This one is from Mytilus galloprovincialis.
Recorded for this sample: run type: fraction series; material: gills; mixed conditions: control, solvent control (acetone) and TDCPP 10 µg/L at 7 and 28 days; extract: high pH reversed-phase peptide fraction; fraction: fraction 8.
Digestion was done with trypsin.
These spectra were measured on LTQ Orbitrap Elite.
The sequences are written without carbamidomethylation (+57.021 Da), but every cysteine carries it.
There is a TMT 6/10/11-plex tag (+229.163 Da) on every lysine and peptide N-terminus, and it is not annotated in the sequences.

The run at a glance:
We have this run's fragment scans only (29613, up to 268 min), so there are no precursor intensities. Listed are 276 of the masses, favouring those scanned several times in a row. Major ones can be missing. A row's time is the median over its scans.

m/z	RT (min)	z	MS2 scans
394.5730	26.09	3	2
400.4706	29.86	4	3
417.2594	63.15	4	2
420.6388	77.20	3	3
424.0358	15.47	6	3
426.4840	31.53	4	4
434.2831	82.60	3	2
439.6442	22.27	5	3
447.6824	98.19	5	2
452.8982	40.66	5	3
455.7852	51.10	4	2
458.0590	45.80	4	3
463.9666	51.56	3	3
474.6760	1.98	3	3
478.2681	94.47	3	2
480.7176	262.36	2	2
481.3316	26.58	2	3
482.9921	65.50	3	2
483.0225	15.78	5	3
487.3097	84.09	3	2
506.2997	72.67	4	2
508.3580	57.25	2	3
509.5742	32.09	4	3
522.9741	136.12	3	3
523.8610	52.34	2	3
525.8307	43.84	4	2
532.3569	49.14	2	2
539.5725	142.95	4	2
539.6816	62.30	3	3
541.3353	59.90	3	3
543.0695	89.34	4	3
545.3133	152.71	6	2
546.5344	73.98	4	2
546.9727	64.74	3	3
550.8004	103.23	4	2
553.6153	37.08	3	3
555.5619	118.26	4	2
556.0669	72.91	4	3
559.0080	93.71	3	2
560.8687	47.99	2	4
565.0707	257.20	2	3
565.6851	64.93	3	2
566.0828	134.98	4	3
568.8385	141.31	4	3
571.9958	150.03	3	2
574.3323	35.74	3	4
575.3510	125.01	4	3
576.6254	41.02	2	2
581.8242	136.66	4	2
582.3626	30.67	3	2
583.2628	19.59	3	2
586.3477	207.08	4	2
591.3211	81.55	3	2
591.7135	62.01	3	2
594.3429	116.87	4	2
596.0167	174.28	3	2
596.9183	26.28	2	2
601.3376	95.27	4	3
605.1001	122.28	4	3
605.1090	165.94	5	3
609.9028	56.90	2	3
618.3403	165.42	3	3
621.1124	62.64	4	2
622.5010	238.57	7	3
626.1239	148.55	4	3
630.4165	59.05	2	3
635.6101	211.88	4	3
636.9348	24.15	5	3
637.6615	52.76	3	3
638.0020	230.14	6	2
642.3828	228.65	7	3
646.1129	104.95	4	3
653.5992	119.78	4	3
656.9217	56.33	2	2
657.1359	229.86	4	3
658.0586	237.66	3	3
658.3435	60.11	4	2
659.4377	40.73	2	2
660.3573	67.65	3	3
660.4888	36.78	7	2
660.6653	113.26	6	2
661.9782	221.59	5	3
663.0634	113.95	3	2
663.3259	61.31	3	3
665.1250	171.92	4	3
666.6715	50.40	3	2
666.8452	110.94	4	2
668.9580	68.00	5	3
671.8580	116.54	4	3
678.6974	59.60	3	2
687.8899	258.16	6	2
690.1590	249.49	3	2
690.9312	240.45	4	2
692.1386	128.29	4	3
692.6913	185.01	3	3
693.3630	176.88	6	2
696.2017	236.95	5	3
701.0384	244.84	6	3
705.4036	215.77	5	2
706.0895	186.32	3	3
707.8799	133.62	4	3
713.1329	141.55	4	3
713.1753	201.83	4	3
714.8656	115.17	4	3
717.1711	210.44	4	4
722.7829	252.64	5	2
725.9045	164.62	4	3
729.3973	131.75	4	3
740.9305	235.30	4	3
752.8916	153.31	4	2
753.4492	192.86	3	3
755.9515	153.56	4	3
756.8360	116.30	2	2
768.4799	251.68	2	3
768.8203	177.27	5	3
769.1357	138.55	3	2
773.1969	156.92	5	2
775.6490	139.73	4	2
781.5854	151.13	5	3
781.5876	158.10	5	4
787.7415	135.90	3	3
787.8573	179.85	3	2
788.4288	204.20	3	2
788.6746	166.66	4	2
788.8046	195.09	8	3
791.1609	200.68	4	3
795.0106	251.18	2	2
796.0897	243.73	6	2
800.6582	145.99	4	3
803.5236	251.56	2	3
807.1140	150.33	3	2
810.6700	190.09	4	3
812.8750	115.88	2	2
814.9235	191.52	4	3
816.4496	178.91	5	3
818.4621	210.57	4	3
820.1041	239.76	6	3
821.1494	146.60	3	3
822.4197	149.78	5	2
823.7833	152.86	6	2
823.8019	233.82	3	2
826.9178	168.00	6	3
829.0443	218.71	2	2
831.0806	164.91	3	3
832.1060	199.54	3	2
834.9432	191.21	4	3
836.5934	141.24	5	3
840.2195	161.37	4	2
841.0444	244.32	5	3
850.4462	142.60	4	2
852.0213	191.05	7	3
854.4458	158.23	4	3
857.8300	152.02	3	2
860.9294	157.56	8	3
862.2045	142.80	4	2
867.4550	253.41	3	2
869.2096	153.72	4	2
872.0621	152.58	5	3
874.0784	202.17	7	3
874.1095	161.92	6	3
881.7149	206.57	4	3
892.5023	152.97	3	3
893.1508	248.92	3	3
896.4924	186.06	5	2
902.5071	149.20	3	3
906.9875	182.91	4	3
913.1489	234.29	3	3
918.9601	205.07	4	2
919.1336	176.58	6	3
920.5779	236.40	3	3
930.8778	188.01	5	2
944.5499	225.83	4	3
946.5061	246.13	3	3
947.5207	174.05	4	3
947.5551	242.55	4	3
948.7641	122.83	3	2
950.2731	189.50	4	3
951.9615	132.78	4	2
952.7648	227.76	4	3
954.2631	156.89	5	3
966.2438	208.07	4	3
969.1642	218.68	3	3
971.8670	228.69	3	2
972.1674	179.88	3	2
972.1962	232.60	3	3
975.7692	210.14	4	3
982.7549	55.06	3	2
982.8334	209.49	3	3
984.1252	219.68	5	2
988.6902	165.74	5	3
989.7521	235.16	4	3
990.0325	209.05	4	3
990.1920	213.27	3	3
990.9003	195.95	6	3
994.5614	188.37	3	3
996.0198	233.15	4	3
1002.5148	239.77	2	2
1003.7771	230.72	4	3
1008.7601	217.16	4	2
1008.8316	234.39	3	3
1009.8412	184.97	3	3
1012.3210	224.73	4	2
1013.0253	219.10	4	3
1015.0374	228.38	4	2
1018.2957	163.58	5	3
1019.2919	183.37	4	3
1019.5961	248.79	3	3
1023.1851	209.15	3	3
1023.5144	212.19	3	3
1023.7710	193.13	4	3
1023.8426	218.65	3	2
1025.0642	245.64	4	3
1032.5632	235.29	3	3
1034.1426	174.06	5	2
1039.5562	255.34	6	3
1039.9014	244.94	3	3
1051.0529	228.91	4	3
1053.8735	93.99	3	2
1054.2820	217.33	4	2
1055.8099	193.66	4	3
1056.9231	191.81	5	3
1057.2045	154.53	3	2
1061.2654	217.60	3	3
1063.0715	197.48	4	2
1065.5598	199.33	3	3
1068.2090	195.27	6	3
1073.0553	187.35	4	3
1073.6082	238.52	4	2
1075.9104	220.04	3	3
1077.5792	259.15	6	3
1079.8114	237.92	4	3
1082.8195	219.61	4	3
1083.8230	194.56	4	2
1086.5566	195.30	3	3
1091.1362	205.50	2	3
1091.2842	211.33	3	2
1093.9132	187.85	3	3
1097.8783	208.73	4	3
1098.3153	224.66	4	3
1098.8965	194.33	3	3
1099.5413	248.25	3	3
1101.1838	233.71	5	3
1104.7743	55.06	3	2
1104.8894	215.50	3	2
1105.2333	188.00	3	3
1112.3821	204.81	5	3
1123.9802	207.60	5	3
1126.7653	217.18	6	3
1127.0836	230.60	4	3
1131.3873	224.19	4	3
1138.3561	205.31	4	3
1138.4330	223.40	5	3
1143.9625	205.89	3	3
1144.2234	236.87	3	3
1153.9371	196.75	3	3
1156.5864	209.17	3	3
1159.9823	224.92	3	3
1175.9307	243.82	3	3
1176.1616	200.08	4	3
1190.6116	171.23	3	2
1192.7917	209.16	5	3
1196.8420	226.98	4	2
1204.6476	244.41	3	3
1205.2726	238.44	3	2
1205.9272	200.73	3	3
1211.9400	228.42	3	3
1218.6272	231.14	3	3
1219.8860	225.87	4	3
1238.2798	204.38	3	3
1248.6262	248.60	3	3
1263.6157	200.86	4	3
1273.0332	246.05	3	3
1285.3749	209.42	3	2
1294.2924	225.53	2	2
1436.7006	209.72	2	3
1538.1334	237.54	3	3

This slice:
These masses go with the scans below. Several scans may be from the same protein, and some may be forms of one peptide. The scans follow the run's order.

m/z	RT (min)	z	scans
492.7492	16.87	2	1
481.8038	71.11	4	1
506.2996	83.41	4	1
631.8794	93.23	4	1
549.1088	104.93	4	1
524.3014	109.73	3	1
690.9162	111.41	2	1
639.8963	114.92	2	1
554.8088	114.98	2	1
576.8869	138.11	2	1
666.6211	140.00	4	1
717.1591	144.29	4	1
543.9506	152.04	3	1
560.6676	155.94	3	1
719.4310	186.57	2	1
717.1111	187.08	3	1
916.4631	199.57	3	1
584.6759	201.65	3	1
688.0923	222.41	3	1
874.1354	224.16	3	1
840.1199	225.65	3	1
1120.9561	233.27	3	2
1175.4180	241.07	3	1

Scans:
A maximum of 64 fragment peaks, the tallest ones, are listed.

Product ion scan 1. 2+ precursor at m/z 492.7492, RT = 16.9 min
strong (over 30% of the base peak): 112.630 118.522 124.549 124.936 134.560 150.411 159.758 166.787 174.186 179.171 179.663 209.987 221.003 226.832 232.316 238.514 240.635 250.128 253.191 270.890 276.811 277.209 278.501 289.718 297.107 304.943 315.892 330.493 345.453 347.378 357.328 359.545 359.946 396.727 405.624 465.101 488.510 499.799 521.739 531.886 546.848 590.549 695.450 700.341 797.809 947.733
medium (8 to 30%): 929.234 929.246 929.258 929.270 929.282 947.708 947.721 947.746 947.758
Putative peptide: none found

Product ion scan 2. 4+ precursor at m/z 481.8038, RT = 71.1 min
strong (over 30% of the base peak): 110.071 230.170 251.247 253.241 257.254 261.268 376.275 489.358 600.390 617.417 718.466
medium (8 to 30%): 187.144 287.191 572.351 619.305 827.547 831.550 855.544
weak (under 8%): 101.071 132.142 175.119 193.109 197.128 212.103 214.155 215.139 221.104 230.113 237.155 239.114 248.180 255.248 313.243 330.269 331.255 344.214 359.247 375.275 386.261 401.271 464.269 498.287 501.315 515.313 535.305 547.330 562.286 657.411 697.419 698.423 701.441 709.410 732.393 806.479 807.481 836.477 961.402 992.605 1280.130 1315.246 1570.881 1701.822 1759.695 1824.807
Putative peptide: GPNKHTLTQIK - very strong
Source protein: T-complex protein 1 subunit zeta (MGAL_10B007667, A0A8B6F9J1)
Explained peaks:
101.071  imm Q
110.071  imm H
187.144  TL-CO internal
197.128  TL-H2O internal
212.103  PN internal
215.139  TL internal
221.104  HT-H2O internal
230.113  TQ internal
230.170  whole tag
239.114  HT internal
287.191  b1
359.247  y1-NH3
376.275  y1
489.358  y2
498.287  b3
547.330  b6^2
600.390  y3-NH3
617.417  y3
701.441  y4-NH3
718.466  y4
827.547  a4
831.550  y5
855.544  b4
992.605  b5

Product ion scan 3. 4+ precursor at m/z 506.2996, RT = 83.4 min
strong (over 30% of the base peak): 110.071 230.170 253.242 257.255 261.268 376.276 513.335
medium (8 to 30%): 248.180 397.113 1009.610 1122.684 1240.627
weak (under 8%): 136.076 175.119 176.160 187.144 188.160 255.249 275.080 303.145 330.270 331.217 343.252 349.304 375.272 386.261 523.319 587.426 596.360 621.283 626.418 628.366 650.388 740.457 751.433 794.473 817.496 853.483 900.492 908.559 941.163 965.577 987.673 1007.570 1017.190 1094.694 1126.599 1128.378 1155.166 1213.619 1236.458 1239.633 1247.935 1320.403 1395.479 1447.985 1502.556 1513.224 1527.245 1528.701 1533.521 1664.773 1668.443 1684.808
Putative peptide: KYGTTLCNLHK - very strong
Source protein: DUF19 domain-containing protein (MGAL_10B086064, A0A8B6DBC4)
Explained peaks:
110.071  imm H
136.076  imm Y
230.170  whole tag
376.276  y1
513.335  y2
587.426  b1
626.418  y3
740.457  y4
900.492  y5
908.559  b4
1009.610  b5
1094.694  a6
1122.684  b6

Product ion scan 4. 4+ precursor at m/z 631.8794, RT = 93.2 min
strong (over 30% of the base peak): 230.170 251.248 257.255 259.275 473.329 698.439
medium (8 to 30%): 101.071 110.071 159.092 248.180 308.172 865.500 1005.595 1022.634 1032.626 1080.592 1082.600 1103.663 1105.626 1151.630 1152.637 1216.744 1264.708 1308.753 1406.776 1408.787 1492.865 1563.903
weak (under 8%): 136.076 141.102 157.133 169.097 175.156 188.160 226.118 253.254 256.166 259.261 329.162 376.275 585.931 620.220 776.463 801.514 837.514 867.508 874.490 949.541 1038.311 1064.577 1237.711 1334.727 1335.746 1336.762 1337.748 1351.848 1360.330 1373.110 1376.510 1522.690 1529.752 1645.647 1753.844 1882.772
Putative peptide: KTSWAAIASQPARPQPK - very strong
Source protein: YTH domain-containing family protein (MGAL_10B069237, A0A8B6H3F8)
Explained peaks:
101.071  imm Q
159.092  imm W
230.170  whole tag
256.166  AAI internal
329.162  WAA internal
376.275  y1
473.329  y2
698.439  y4
837.514  y5-NH3
1005.595  y7-NH3
1022.634  y7
1032.626  b5
1103.663  b6
1216.744  b7
1237.711  y9
1308.753  y10
1492.865  y12
1563.903  y13

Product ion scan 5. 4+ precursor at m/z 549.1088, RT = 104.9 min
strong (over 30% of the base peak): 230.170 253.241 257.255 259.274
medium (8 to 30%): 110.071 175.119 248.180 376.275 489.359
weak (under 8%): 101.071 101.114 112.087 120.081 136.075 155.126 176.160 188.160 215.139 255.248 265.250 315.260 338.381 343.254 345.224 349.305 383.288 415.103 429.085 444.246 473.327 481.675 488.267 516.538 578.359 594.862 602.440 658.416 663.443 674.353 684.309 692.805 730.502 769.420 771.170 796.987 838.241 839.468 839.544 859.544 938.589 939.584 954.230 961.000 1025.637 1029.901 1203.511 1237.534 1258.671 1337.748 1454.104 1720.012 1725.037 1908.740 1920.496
Putative peptide: LKNKYEQIIK - strong
Source protein: Myosin heavy chain (MGAL_10B062845, A0A8B6EPW8)
Explained peaks:
101.071  imm Q
136.075  imm Y
230.170  whole tag
315.260  a1
343.254  b1
376.275  y1
489.359  y2
602.440  y3
730.502  y4
859.544  y5

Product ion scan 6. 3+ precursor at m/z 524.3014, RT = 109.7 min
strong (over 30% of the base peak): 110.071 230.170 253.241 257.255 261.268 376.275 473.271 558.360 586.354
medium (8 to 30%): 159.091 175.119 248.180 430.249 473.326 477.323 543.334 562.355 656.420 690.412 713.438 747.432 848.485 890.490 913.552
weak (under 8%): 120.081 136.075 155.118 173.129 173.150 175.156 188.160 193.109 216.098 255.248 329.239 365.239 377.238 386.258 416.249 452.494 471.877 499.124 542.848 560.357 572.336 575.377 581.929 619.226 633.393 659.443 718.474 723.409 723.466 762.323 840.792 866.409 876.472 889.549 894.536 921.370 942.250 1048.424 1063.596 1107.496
Putative peptide: WGIHTGGAWK - very strong
Source protein: B9 domain-containing protein 2 (MGAL_10B045109, A0A8B6H6W5)
Explained peaks:
110.071  imm H
159.091  imm W
216.098  TGG internal
230.170  whole tag
376.275  y1
416.249  b1
473.271  b2
558.360  a3
562.355  y2
586.354  b3
633.393  y3
690.412  y4
723.409  b4
747.432  y5
848.485  y6

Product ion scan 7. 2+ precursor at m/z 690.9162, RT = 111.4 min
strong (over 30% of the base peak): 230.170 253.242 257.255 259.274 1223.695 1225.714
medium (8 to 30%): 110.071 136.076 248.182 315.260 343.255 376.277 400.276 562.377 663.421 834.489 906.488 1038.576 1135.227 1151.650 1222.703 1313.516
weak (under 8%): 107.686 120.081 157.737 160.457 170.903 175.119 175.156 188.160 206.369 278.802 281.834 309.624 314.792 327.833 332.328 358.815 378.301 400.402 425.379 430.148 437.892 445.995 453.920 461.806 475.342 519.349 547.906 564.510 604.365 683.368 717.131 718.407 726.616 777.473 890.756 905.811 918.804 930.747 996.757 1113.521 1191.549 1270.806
Putative peptide: LGFGNTSVK - very strong
Source protein: Chromatin target of PRMT1 protein C-terminal domain-containing protein (AM593_05194, A0A3L5TT21)
Explained peaks:
120.081  imm F
230.170  whole tag
315.260  a1
343.255  b1
376.277  y1
400.276  b2
475.342  y2
519.349  a3
562.377  y3
604.365  b4
663.421  y4
718.407  b5
777.473  y5
834.489  y6
906.488  b7
1038.576  y8

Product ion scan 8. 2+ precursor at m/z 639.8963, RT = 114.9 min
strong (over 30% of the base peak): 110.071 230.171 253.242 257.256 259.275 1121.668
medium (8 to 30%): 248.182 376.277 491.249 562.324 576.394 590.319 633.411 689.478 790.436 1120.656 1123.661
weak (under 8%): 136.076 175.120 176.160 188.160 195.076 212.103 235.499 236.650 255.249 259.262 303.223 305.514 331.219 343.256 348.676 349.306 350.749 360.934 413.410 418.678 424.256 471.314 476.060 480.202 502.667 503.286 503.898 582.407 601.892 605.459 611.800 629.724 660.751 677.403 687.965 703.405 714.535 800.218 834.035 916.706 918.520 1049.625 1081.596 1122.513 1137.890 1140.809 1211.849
Putative peptide: TCVLSLK - moderate
Source protein: Protocadherin Fat 4 (MGAL_10B040811, A0A8B6CNR6), if the peptide is right
Explained peaks:
230.171  whole tag
303.223  a1
331.219  b1
376.277  y1
491.249  b2
562.324  a3
576.394  y3
590.319  b3
689.478  y4
703.405  b4
790.436  b5

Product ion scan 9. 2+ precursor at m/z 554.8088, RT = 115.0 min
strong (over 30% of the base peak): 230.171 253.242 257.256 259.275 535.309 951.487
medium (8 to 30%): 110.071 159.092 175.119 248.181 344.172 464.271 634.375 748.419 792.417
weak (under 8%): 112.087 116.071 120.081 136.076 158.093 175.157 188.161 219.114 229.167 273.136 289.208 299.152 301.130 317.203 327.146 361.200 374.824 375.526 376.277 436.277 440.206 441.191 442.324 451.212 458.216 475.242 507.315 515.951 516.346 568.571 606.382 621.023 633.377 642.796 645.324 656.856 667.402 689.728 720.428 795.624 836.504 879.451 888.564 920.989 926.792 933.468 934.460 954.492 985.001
Putative peptide: SFAVNWR - very strong
Source protein: Plasminogen (MGAL_10B026320, A0A8B6E894)
Explained peaks:
112.087  imm R-NH3
120.081  imm F
158.093  y1-NH3
159.092  imm W
175.119  y1
230.171  whole tag
289.208  a1
317.203  b1
344.172  y2-NH3
361.200  y2
436.277  a2
458.216  y3-NH3
464.271  b2
475.242  y3
507.315  a3
535.309  b3
606.382  a4
634.375  b4
720.428  a5
748.419  b5
792.417  y6

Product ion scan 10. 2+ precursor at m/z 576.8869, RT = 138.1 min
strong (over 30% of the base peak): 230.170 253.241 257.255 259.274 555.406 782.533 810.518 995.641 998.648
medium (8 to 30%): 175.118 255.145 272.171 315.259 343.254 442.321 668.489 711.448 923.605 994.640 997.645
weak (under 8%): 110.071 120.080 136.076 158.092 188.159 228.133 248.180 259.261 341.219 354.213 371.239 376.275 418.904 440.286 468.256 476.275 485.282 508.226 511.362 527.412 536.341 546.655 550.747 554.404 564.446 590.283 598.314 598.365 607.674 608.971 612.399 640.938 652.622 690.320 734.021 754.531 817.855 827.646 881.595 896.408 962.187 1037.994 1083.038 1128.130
Putative peptide: LVIINVPR - very strong
Source protein: Protocadherin Fat 4 (MGAL_10B040811, A0A8B6CNR6)
Explained peaks:
158.092  y1-NH3
175.118  y1
230.170  whole tag
255.145  y2-NH3
272.171  y2
315.259  a1
341.219  IIN internal
343.254  b1
354.213  y3-NH3
371.239  y3
440.286  VIIN internal
442.321  b2
468.256  y4-NH3
485.282  y4
527.412  a3
555.406  b3
598.365  y5
668.489  b4
711.448  y6
782.533  b5
810.518  y7
881.595  b6

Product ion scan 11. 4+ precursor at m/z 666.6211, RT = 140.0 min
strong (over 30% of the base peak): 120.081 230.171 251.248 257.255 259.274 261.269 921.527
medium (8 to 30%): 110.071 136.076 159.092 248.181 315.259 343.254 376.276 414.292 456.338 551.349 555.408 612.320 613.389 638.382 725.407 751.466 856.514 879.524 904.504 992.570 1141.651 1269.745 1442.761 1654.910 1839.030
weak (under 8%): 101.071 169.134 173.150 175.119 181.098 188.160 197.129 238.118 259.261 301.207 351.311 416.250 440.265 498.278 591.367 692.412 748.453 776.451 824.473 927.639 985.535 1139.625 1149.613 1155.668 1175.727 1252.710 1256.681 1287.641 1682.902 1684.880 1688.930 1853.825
Putative peptide: ALHSIQLYGPTNFAPVINHVSR - very strong
Source protein: C2 domain-containing protein (MGAL_10B045130, A0A8B6EBS6)
Explained peaks:
101.071  imm Q
110.071  imm H
120.081  imm F
136.076  imm Y
175.119  y1
230.171  whole tag
301.207  b1
414.292  b2
440.265  b6^2
498.278  y4
551.349  b3
612.320  y5
638.382  b4
725.407  y6
751.466  b5
824.473  y7
879.524  b6
904.504  y8-NH3
921.527  y8
992.570  y9
1139.625  y10
1155.668  b8

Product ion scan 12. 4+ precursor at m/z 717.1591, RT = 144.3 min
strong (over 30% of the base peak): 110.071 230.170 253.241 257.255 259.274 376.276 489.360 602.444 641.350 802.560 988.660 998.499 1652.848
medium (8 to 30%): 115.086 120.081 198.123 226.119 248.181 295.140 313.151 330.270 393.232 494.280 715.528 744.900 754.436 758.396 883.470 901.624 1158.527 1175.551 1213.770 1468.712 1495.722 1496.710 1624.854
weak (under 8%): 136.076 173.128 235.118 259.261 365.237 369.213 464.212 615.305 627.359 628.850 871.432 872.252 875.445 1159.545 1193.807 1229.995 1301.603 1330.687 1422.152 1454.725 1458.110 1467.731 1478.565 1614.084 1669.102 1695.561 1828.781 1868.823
Putative peptide: YTFIEDCKHPQSVSLLIK - very strong
Source protein: T-complex protein 1 subunit zeta (MGAL_10B007667, A0A8B6F9J1)
Explained peaks:
110.071  imm H
120.081  imm F
136.076  imm Y
198.123  PQ-CO internal
226.119  PQ internal
230.170  whole tag
235.118  HP internal
295.140  PQS-H2O internal
313.151  PQS internal
365.237  a1
376.276  y1
393.232  b1
489.360  y2
494.280  b2
602.444  y3
641.350  b3
715.528  y4
754.436  b4
758.396  b8^2
802.560  y5
875.445  b10^2
883.470  b5
901.624  y6
988.660  y7
998.499  b6
1158.527  b7
1213.770  y9
1624.854  a9
1652.848  b9

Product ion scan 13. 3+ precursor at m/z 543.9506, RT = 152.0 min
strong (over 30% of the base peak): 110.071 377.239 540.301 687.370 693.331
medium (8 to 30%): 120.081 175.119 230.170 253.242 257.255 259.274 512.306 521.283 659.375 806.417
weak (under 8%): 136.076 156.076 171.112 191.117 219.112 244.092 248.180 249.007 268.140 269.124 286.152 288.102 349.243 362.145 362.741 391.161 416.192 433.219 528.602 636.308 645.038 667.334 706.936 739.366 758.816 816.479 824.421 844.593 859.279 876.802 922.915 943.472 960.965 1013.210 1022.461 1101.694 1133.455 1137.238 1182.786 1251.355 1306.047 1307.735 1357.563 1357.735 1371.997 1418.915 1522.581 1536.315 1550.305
Putative peptide: FYFHLGDAFQR - very strong
Source protein: Aspartate beta-hydroxylase (MGAL_10B069018, A0A8B6BDF7)
Explained peaks:
110.071  imm H
120.081  imm F
136.076  imm Y
171.112  LG internal
175.119  y1
191.117  AF-CO internal
219.112  AF internal
230.170  whole tag
244.092  GDA internal
286.152  y2-NH3
349.243  a1
377.239  b1
391.161  GDAF internal
433.219  y3-NH3
512.306  a2
521.283  y4
540.301  b2
636.308  y5
659.375  a3
687.370  b3
693.331  y6
806.417  y7
824.421  b4
943.472  y8

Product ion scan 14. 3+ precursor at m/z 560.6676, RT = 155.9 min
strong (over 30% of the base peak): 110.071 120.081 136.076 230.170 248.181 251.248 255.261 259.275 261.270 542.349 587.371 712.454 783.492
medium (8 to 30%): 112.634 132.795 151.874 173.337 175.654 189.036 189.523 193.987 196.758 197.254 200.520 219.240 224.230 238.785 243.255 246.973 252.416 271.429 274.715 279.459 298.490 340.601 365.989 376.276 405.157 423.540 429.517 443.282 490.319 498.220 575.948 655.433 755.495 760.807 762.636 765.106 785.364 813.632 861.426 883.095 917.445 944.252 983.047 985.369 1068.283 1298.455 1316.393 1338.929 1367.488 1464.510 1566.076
Putative peptide: VNVIGAFYPNK - very strong
Source protein: Filamin (MGAL_10B000650, A0A8B6DL76)
Explained peaks:
120.081  imm F
136.076  imm Y
230.170  whole tag
376.276  y1
443.282  b2
490.319  y2
542.349  b3
587.371  y3
655.433  b4
712.454  b5
755.495  a6
783.492  b6

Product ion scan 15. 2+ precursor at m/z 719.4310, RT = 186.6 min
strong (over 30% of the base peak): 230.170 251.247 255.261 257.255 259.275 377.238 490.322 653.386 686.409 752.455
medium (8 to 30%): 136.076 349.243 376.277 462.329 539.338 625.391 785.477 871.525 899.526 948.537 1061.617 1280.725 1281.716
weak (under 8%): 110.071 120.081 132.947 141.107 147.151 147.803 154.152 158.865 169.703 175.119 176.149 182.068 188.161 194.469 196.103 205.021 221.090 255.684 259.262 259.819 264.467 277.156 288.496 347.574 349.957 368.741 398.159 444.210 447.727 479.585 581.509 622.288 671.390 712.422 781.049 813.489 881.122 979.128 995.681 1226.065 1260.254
Putative peptide: FLYVFYK - very strong
Source protein: NADH dehydrogenase [ubiquinone] 1 alpha subcomplex subunit 6 (MGAL_10B010679, A0A8B6BYB8)
Explained peaks:
120.081  imm F
136.076  imm Y
230.170  whole tag
349.243  a1
376.277  y1
377.238  b1
462.329  a2
490.322  b2
539.338  y2
625.391  a3
653.386  b3
686.409  y3
752.455  b4
785.477  y4
871.525  a5
899.526  b5
948.537  y5
1061.617  y6

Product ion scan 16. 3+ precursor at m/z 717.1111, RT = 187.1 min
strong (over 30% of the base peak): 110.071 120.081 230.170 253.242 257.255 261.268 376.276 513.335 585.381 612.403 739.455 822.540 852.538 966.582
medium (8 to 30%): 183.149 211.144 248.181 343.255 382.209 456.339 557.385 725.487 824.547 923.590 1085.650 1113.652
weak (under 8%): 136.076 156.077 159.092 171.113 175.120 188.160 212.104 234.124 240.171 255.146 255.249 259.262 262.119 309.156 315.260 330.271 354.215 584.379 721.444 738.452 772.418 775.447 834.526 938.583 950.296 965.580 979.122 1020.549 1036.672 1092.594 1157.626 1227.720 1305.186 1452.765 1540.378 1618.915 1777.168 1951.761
Putative peptide: ILEPGINFLTPIVHK - very strong
Source protein: Band 7 domain-containing protein (MGAL_10B024861, A0A8B6C4D5)
Explained peaks:
110.071  imm H
120.081  imm F
171.113  GI internal
183.149  PI-CO internal
211.144  PI internal
230.170  whole tag
234.124  NF-CO internal
262.119  NF internal
315.260  a1
343.255  b1
376.276  y1
382.209  PGIN internal
456.339  b2
513.335  y2
557.385  a3
585.381  b3
612.403  y3
721.444  b5-H2O
725.487  y4
739.455  b5
822.540  y5
824.547  a6
834.526  b6-H2O
852.538  b6
923.590  y6
938.583  a7
966.582  b7
1036.672  y7
1085.650  a8
1113.652  b8

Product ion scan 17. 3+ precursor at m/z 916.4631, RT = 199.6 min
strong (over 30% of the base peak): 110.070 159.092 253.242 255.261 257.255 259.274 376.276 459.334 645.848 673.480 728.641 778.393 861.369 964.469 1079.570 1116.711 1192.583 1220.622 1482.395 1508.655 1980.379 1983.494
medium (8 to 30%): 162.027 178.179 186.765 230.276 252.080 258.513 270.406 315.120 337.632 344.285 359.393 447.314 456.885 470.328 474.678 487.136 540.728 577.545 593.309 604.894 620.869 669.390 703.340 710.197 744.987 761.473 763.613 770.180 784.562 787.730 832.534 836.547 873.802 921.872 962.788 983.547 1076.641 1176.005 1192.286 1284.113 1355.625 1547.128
Putative peptide: TFDGQWIDFMGSCHYLLAK - strong
Source protein: Plasminogen (MGAL_10B026320, A0A8B6E894)
Explained peaks:
110.070  imm H
159.092  imm W
376.276  y1
447.314  y2
593.309  b3
673.480  y4
778.393  b5
836.547  y5
964.469  b6
1192.583  b8

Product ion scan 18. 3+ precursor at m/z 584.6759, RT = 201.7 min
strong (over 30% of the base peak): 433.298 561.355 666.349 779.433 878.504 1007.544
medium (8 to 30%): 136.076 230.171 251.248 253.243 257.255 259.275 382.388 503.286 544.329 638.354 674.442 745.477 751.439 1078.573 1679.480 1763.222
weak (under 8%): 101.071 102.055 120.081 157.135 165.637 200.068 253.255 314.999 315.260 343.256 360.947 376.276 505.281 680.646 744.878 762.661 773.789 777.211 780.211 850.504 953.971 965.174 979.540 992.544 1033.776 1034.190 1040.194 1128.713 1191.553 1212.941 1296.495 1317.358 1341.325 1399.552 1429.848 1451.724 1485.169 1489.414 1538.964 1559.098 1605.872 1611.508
Putative peptide: LCYLVEALQGK - very strong
Source protein: Filamin (MGAL_10B000650, A0A8B6DL76)
Explained peaks:
101.071  imm Q
102.055  imm E
136.076  imm Y
230.171  whole tag
315.260  a1
343.256  b1
376.276  y1
433.298  y2
503.286  b2
544.329  y3-NH3
561.355  y3
638.354  a3
666.349  b3
674.442  y4
745.477  y5
751.439  a4
779.433  b4
850.504  a5
878.504  b5
1007.544  b6
1078.573  b7

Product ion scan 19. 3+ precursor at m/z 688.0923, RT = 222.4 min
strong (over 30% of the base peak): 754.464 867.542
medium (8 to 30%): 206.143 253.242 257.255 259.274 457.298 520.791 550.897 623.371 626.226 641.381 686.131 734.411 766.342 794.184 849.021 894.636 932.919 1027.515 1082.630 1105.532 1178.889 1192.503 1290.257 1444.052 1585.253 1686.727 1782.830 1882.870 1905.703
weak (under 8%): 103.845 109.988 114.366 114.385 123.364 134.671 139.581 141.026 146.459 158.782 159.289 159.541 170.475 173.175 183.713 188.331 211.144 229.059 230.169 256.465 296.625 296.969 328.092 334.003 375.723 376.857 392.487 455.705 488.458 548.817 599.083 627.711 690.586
Putative peptide: INPSLLISQLPLLQQR - strong
Source protein: Nitric oxide synthase 1 (MGAL_10B001280, A0A8B6G6T2)
Explained peaks:
230.169  whole tag
457.298  b2
623.371  b4-H2O
641.381  b4
754.464  b5
867.542  b6
1082.630  y9

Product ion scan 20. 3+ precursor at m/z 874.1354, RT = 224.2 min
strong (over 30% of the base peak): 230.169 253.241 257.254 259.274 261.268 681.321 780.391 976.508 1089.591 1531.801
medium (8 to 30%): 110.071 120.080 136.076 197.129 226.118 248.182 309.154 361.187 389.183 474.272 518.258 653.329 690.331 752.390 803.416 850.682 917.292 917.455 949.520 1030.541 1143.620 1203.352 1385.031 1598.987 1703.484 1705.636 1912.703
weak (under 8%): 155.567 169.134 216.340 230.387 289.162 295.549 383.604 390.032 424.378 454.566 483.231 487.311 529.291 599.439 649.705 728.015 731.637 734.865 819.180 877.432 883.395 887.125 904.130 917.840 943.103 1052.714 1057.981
Putative peptide: CQYVPVIPGAYLLNITWNNR - very strong
Source protein: Filamin (MGAL_10B000650, A0A8B6DL76)
Explained peaks:
136.076  imm Y
169.134  VP-CO internal
197.129  VP internal
226.118  PGA internal
230.169  whole tag
289.162  y2
389.183  PGAY internal
518.258  b2
653.329  a3
681.321  b3
690.331  y5
752.390  a4
780.391  b4
803.416  y6
877.432  b5
917.455  y7
976.508  b6
1030.541  y8
1089.591  b7
1143.620  y9
1531.801  y13

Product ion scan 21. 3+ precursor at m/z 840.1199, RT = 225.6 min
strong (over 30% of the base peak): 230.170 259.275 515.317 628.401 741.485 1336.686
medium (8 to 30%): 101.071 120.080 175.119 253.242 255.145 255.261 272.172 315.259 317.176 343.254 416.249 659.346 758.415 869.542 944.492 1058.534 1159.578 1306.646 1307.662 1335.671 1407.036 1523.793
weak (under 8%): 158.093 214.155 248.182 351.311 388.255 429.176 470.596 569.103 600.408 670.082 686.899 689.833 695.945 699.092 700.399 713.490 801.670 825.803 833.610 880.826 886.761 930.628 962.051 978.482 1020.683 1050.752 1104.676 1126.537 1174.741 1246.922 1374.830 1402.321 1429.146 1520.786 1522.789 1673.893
Putative peptide: WVLIQQNTFTNWVNEQLR - very strong
Source protein: Filamin (MGAL_10B000650, A0A8B6DL76)
Explained peaks:
101.071  imm Q
120.080  imm F
158.093  y1-NH3
175.119  y1
230.170  whole tag
388.255  a1
416.249  b1
515.317  b2
600.408  a3
628.401  b3
659.346  y5
713.490  a4
741.485  b4
758.415  y6
869.542  b5
944.492  y7
1058.534  y8
1159.578  y9
1306.646  y10

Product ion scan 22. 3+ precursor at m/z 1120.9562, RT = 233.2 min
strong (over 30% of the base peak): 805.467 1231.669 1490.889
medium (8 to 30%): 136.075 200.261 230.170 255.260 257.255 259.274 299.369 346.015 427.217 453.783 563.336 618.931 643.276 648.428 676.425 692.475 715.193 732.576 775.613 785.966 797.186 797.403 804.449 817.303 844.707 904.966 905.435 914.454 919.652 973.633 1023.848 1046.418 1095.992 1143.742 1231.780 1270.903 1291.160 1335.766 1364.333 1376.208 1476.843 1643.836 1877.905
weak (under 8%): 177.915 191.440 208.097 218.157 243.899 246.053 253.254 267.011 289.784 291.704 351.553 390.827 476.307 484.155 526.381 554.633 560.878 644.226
Putative peptide: VFSIEPTIDYFTIDPYSGLITINKR - strong
Source protein: Protocadherin Fat 4 (MGAL_10B040811, A0A8B6CNR6)
Explained peaks:
136.075  imm Y
230.170  whole tag
427.217  SIEP internal
476.307  b2
563.336  b3
648.428  a4
676.425  b4
805.467  b5
973.633  y6
1143.742  y8
1231.669  b9
1490.889  y11

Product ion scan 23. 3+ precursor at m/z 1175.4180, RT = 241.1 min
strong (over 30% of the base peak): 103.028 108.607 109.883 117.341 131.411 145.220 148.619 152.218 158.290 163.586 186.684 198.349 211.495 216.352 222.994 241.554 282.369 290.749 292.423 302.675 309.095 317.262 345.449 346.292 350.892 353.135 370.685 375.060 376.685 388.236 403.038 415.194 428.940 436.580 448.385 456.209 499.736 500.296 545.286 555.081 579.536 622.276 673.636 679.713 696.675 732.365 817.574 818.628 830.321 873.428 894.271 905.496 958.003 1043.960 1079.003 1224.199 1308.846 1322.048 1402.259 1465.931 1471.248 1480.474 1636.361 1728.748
Putative peptide: unknown

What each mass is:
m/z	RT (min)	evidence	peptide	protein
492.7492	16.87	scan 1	unknown	-
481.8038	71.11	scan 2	GPNKHTLTQIK	T-complex protein 1 subunit zeta (A0A8B6F9J1)
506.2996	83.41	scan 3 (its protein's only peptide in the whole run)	KYGTTLCNLHK	DUF19 domain-containing protein (A0A8B6DBC4) (rests on one peptide)
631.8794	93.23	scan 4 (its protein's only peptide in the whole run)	KTSWAAIASQPARPQPK	YTH domain-containing family protein (A0A8B6H3F8) (rests on one peptide)
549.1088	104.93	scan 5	LKNKYEQIIK	Myosin heavy chain (A0A8B6EPW8)
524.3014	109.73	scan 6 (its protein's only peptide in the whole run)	WGIHTGGAWK	B9 domain-containing protein 2 (A0A8B6H6W5) (rests on one peptide)
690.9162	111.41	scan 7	LGFGNTSVK	Chromatin target of PRMT1 protein C-terminal domain-containing protein (A0A3L5TT21)
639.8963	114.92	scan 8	TCVLSLK (uncertain)	Protocadherin Fat 4 (A0A8B6CNR6), if the peptide is right
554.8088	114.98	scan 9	SFAVNWR	Plasminogen (A0A8B6E894)
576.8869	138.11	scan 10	LVIINVPR	Protocadherin Fat 4 (A0A8B6CNR6)
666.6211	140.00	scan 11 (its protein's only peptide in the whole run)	ALHSIQLYGPTNFAPVINHVSR	C2 domain-containing protein (A0A8B6EBS6) (rests on one peptide)
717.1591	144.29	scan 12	YTFIEDCKHPQSVSLLIK	T-complex protein 1 subunit zeta (A0A8B6F9J1)
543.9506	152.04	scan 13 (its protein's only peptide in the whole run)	FYFHLGDAFQR	Aspartate beta-hydroxylase (A0A8B6BDF7) (rests on one peptide)
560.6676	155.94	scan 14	VNVIGAFYPNK	Filamin (A0A8B6DL76)
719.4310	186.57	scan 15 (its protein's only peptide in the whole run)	FLYVFYK	NADH dehydrogenase [ubiquinone] 1 alpha subcomplex subunit 6 (A0A8B6BYB8) (rests on one peptide)
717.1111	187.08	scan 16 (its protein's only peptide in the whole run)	ILEPGINFLTPIVHK	Band 7 domain-containing protein (A0A8B6C4D5) (rests on one peptide)
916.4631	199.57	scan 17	TFDGQWIDFMGSCHYLLAK	Plasminogen (A0A8B6E894)
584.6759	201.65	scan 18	LCYLVEALQGK	Filamin (A0A8B6DL76)
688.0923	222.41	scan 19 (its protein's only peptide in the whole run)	INPSLLISQLPLLQQR	Nitric oxide synthase 1 (A0A8B6G6T2) (rests on one peptide)
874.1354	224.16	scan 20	CQYVPVIPGAYLLNITWNNR	Filamin (A0A8B6DL76)
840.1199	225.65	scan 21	WVLIQQNTFTNWVNEQLR	Filamin (A0A8B6DL76)
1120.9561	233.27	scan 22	VFSIEPTIDYFTIDPYSGLITINKR	Protocadherin Fat 4 (A0A8B6CNR6)
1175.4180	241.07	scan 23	unknown	-

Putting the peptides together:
- Scans 2 and 12: 2 peptides of T-complex protein 1 subunit zeta (MGAL_10B007667, A0A8B6F9J1). These scans cover residues 360-388 of its 531 residues.
- Scans 9 and 17: 2 peptides of Plasminogen (MGAL_10B026320, A0A8B6E894). These scans cover residues 81-99 and 339-345 of its 738 residues.
- Scans 10 and 22: 2 peptides of Protocadherin Fat 4 (MGAL_10B040811, A0A8B6CNR6). These scans cover residues 1944-1951 and 2310-2334 of its 3440 residues. Scan 8 may belong here too.
- Scans 14, 18, 20 and 21: 4 peptides of Filamin (MGAL_10B000650, A0A8B6DL76). These scans cover residues 23-40, 60-70, 1796-1815 and 1824-1834 of its 2050 residues.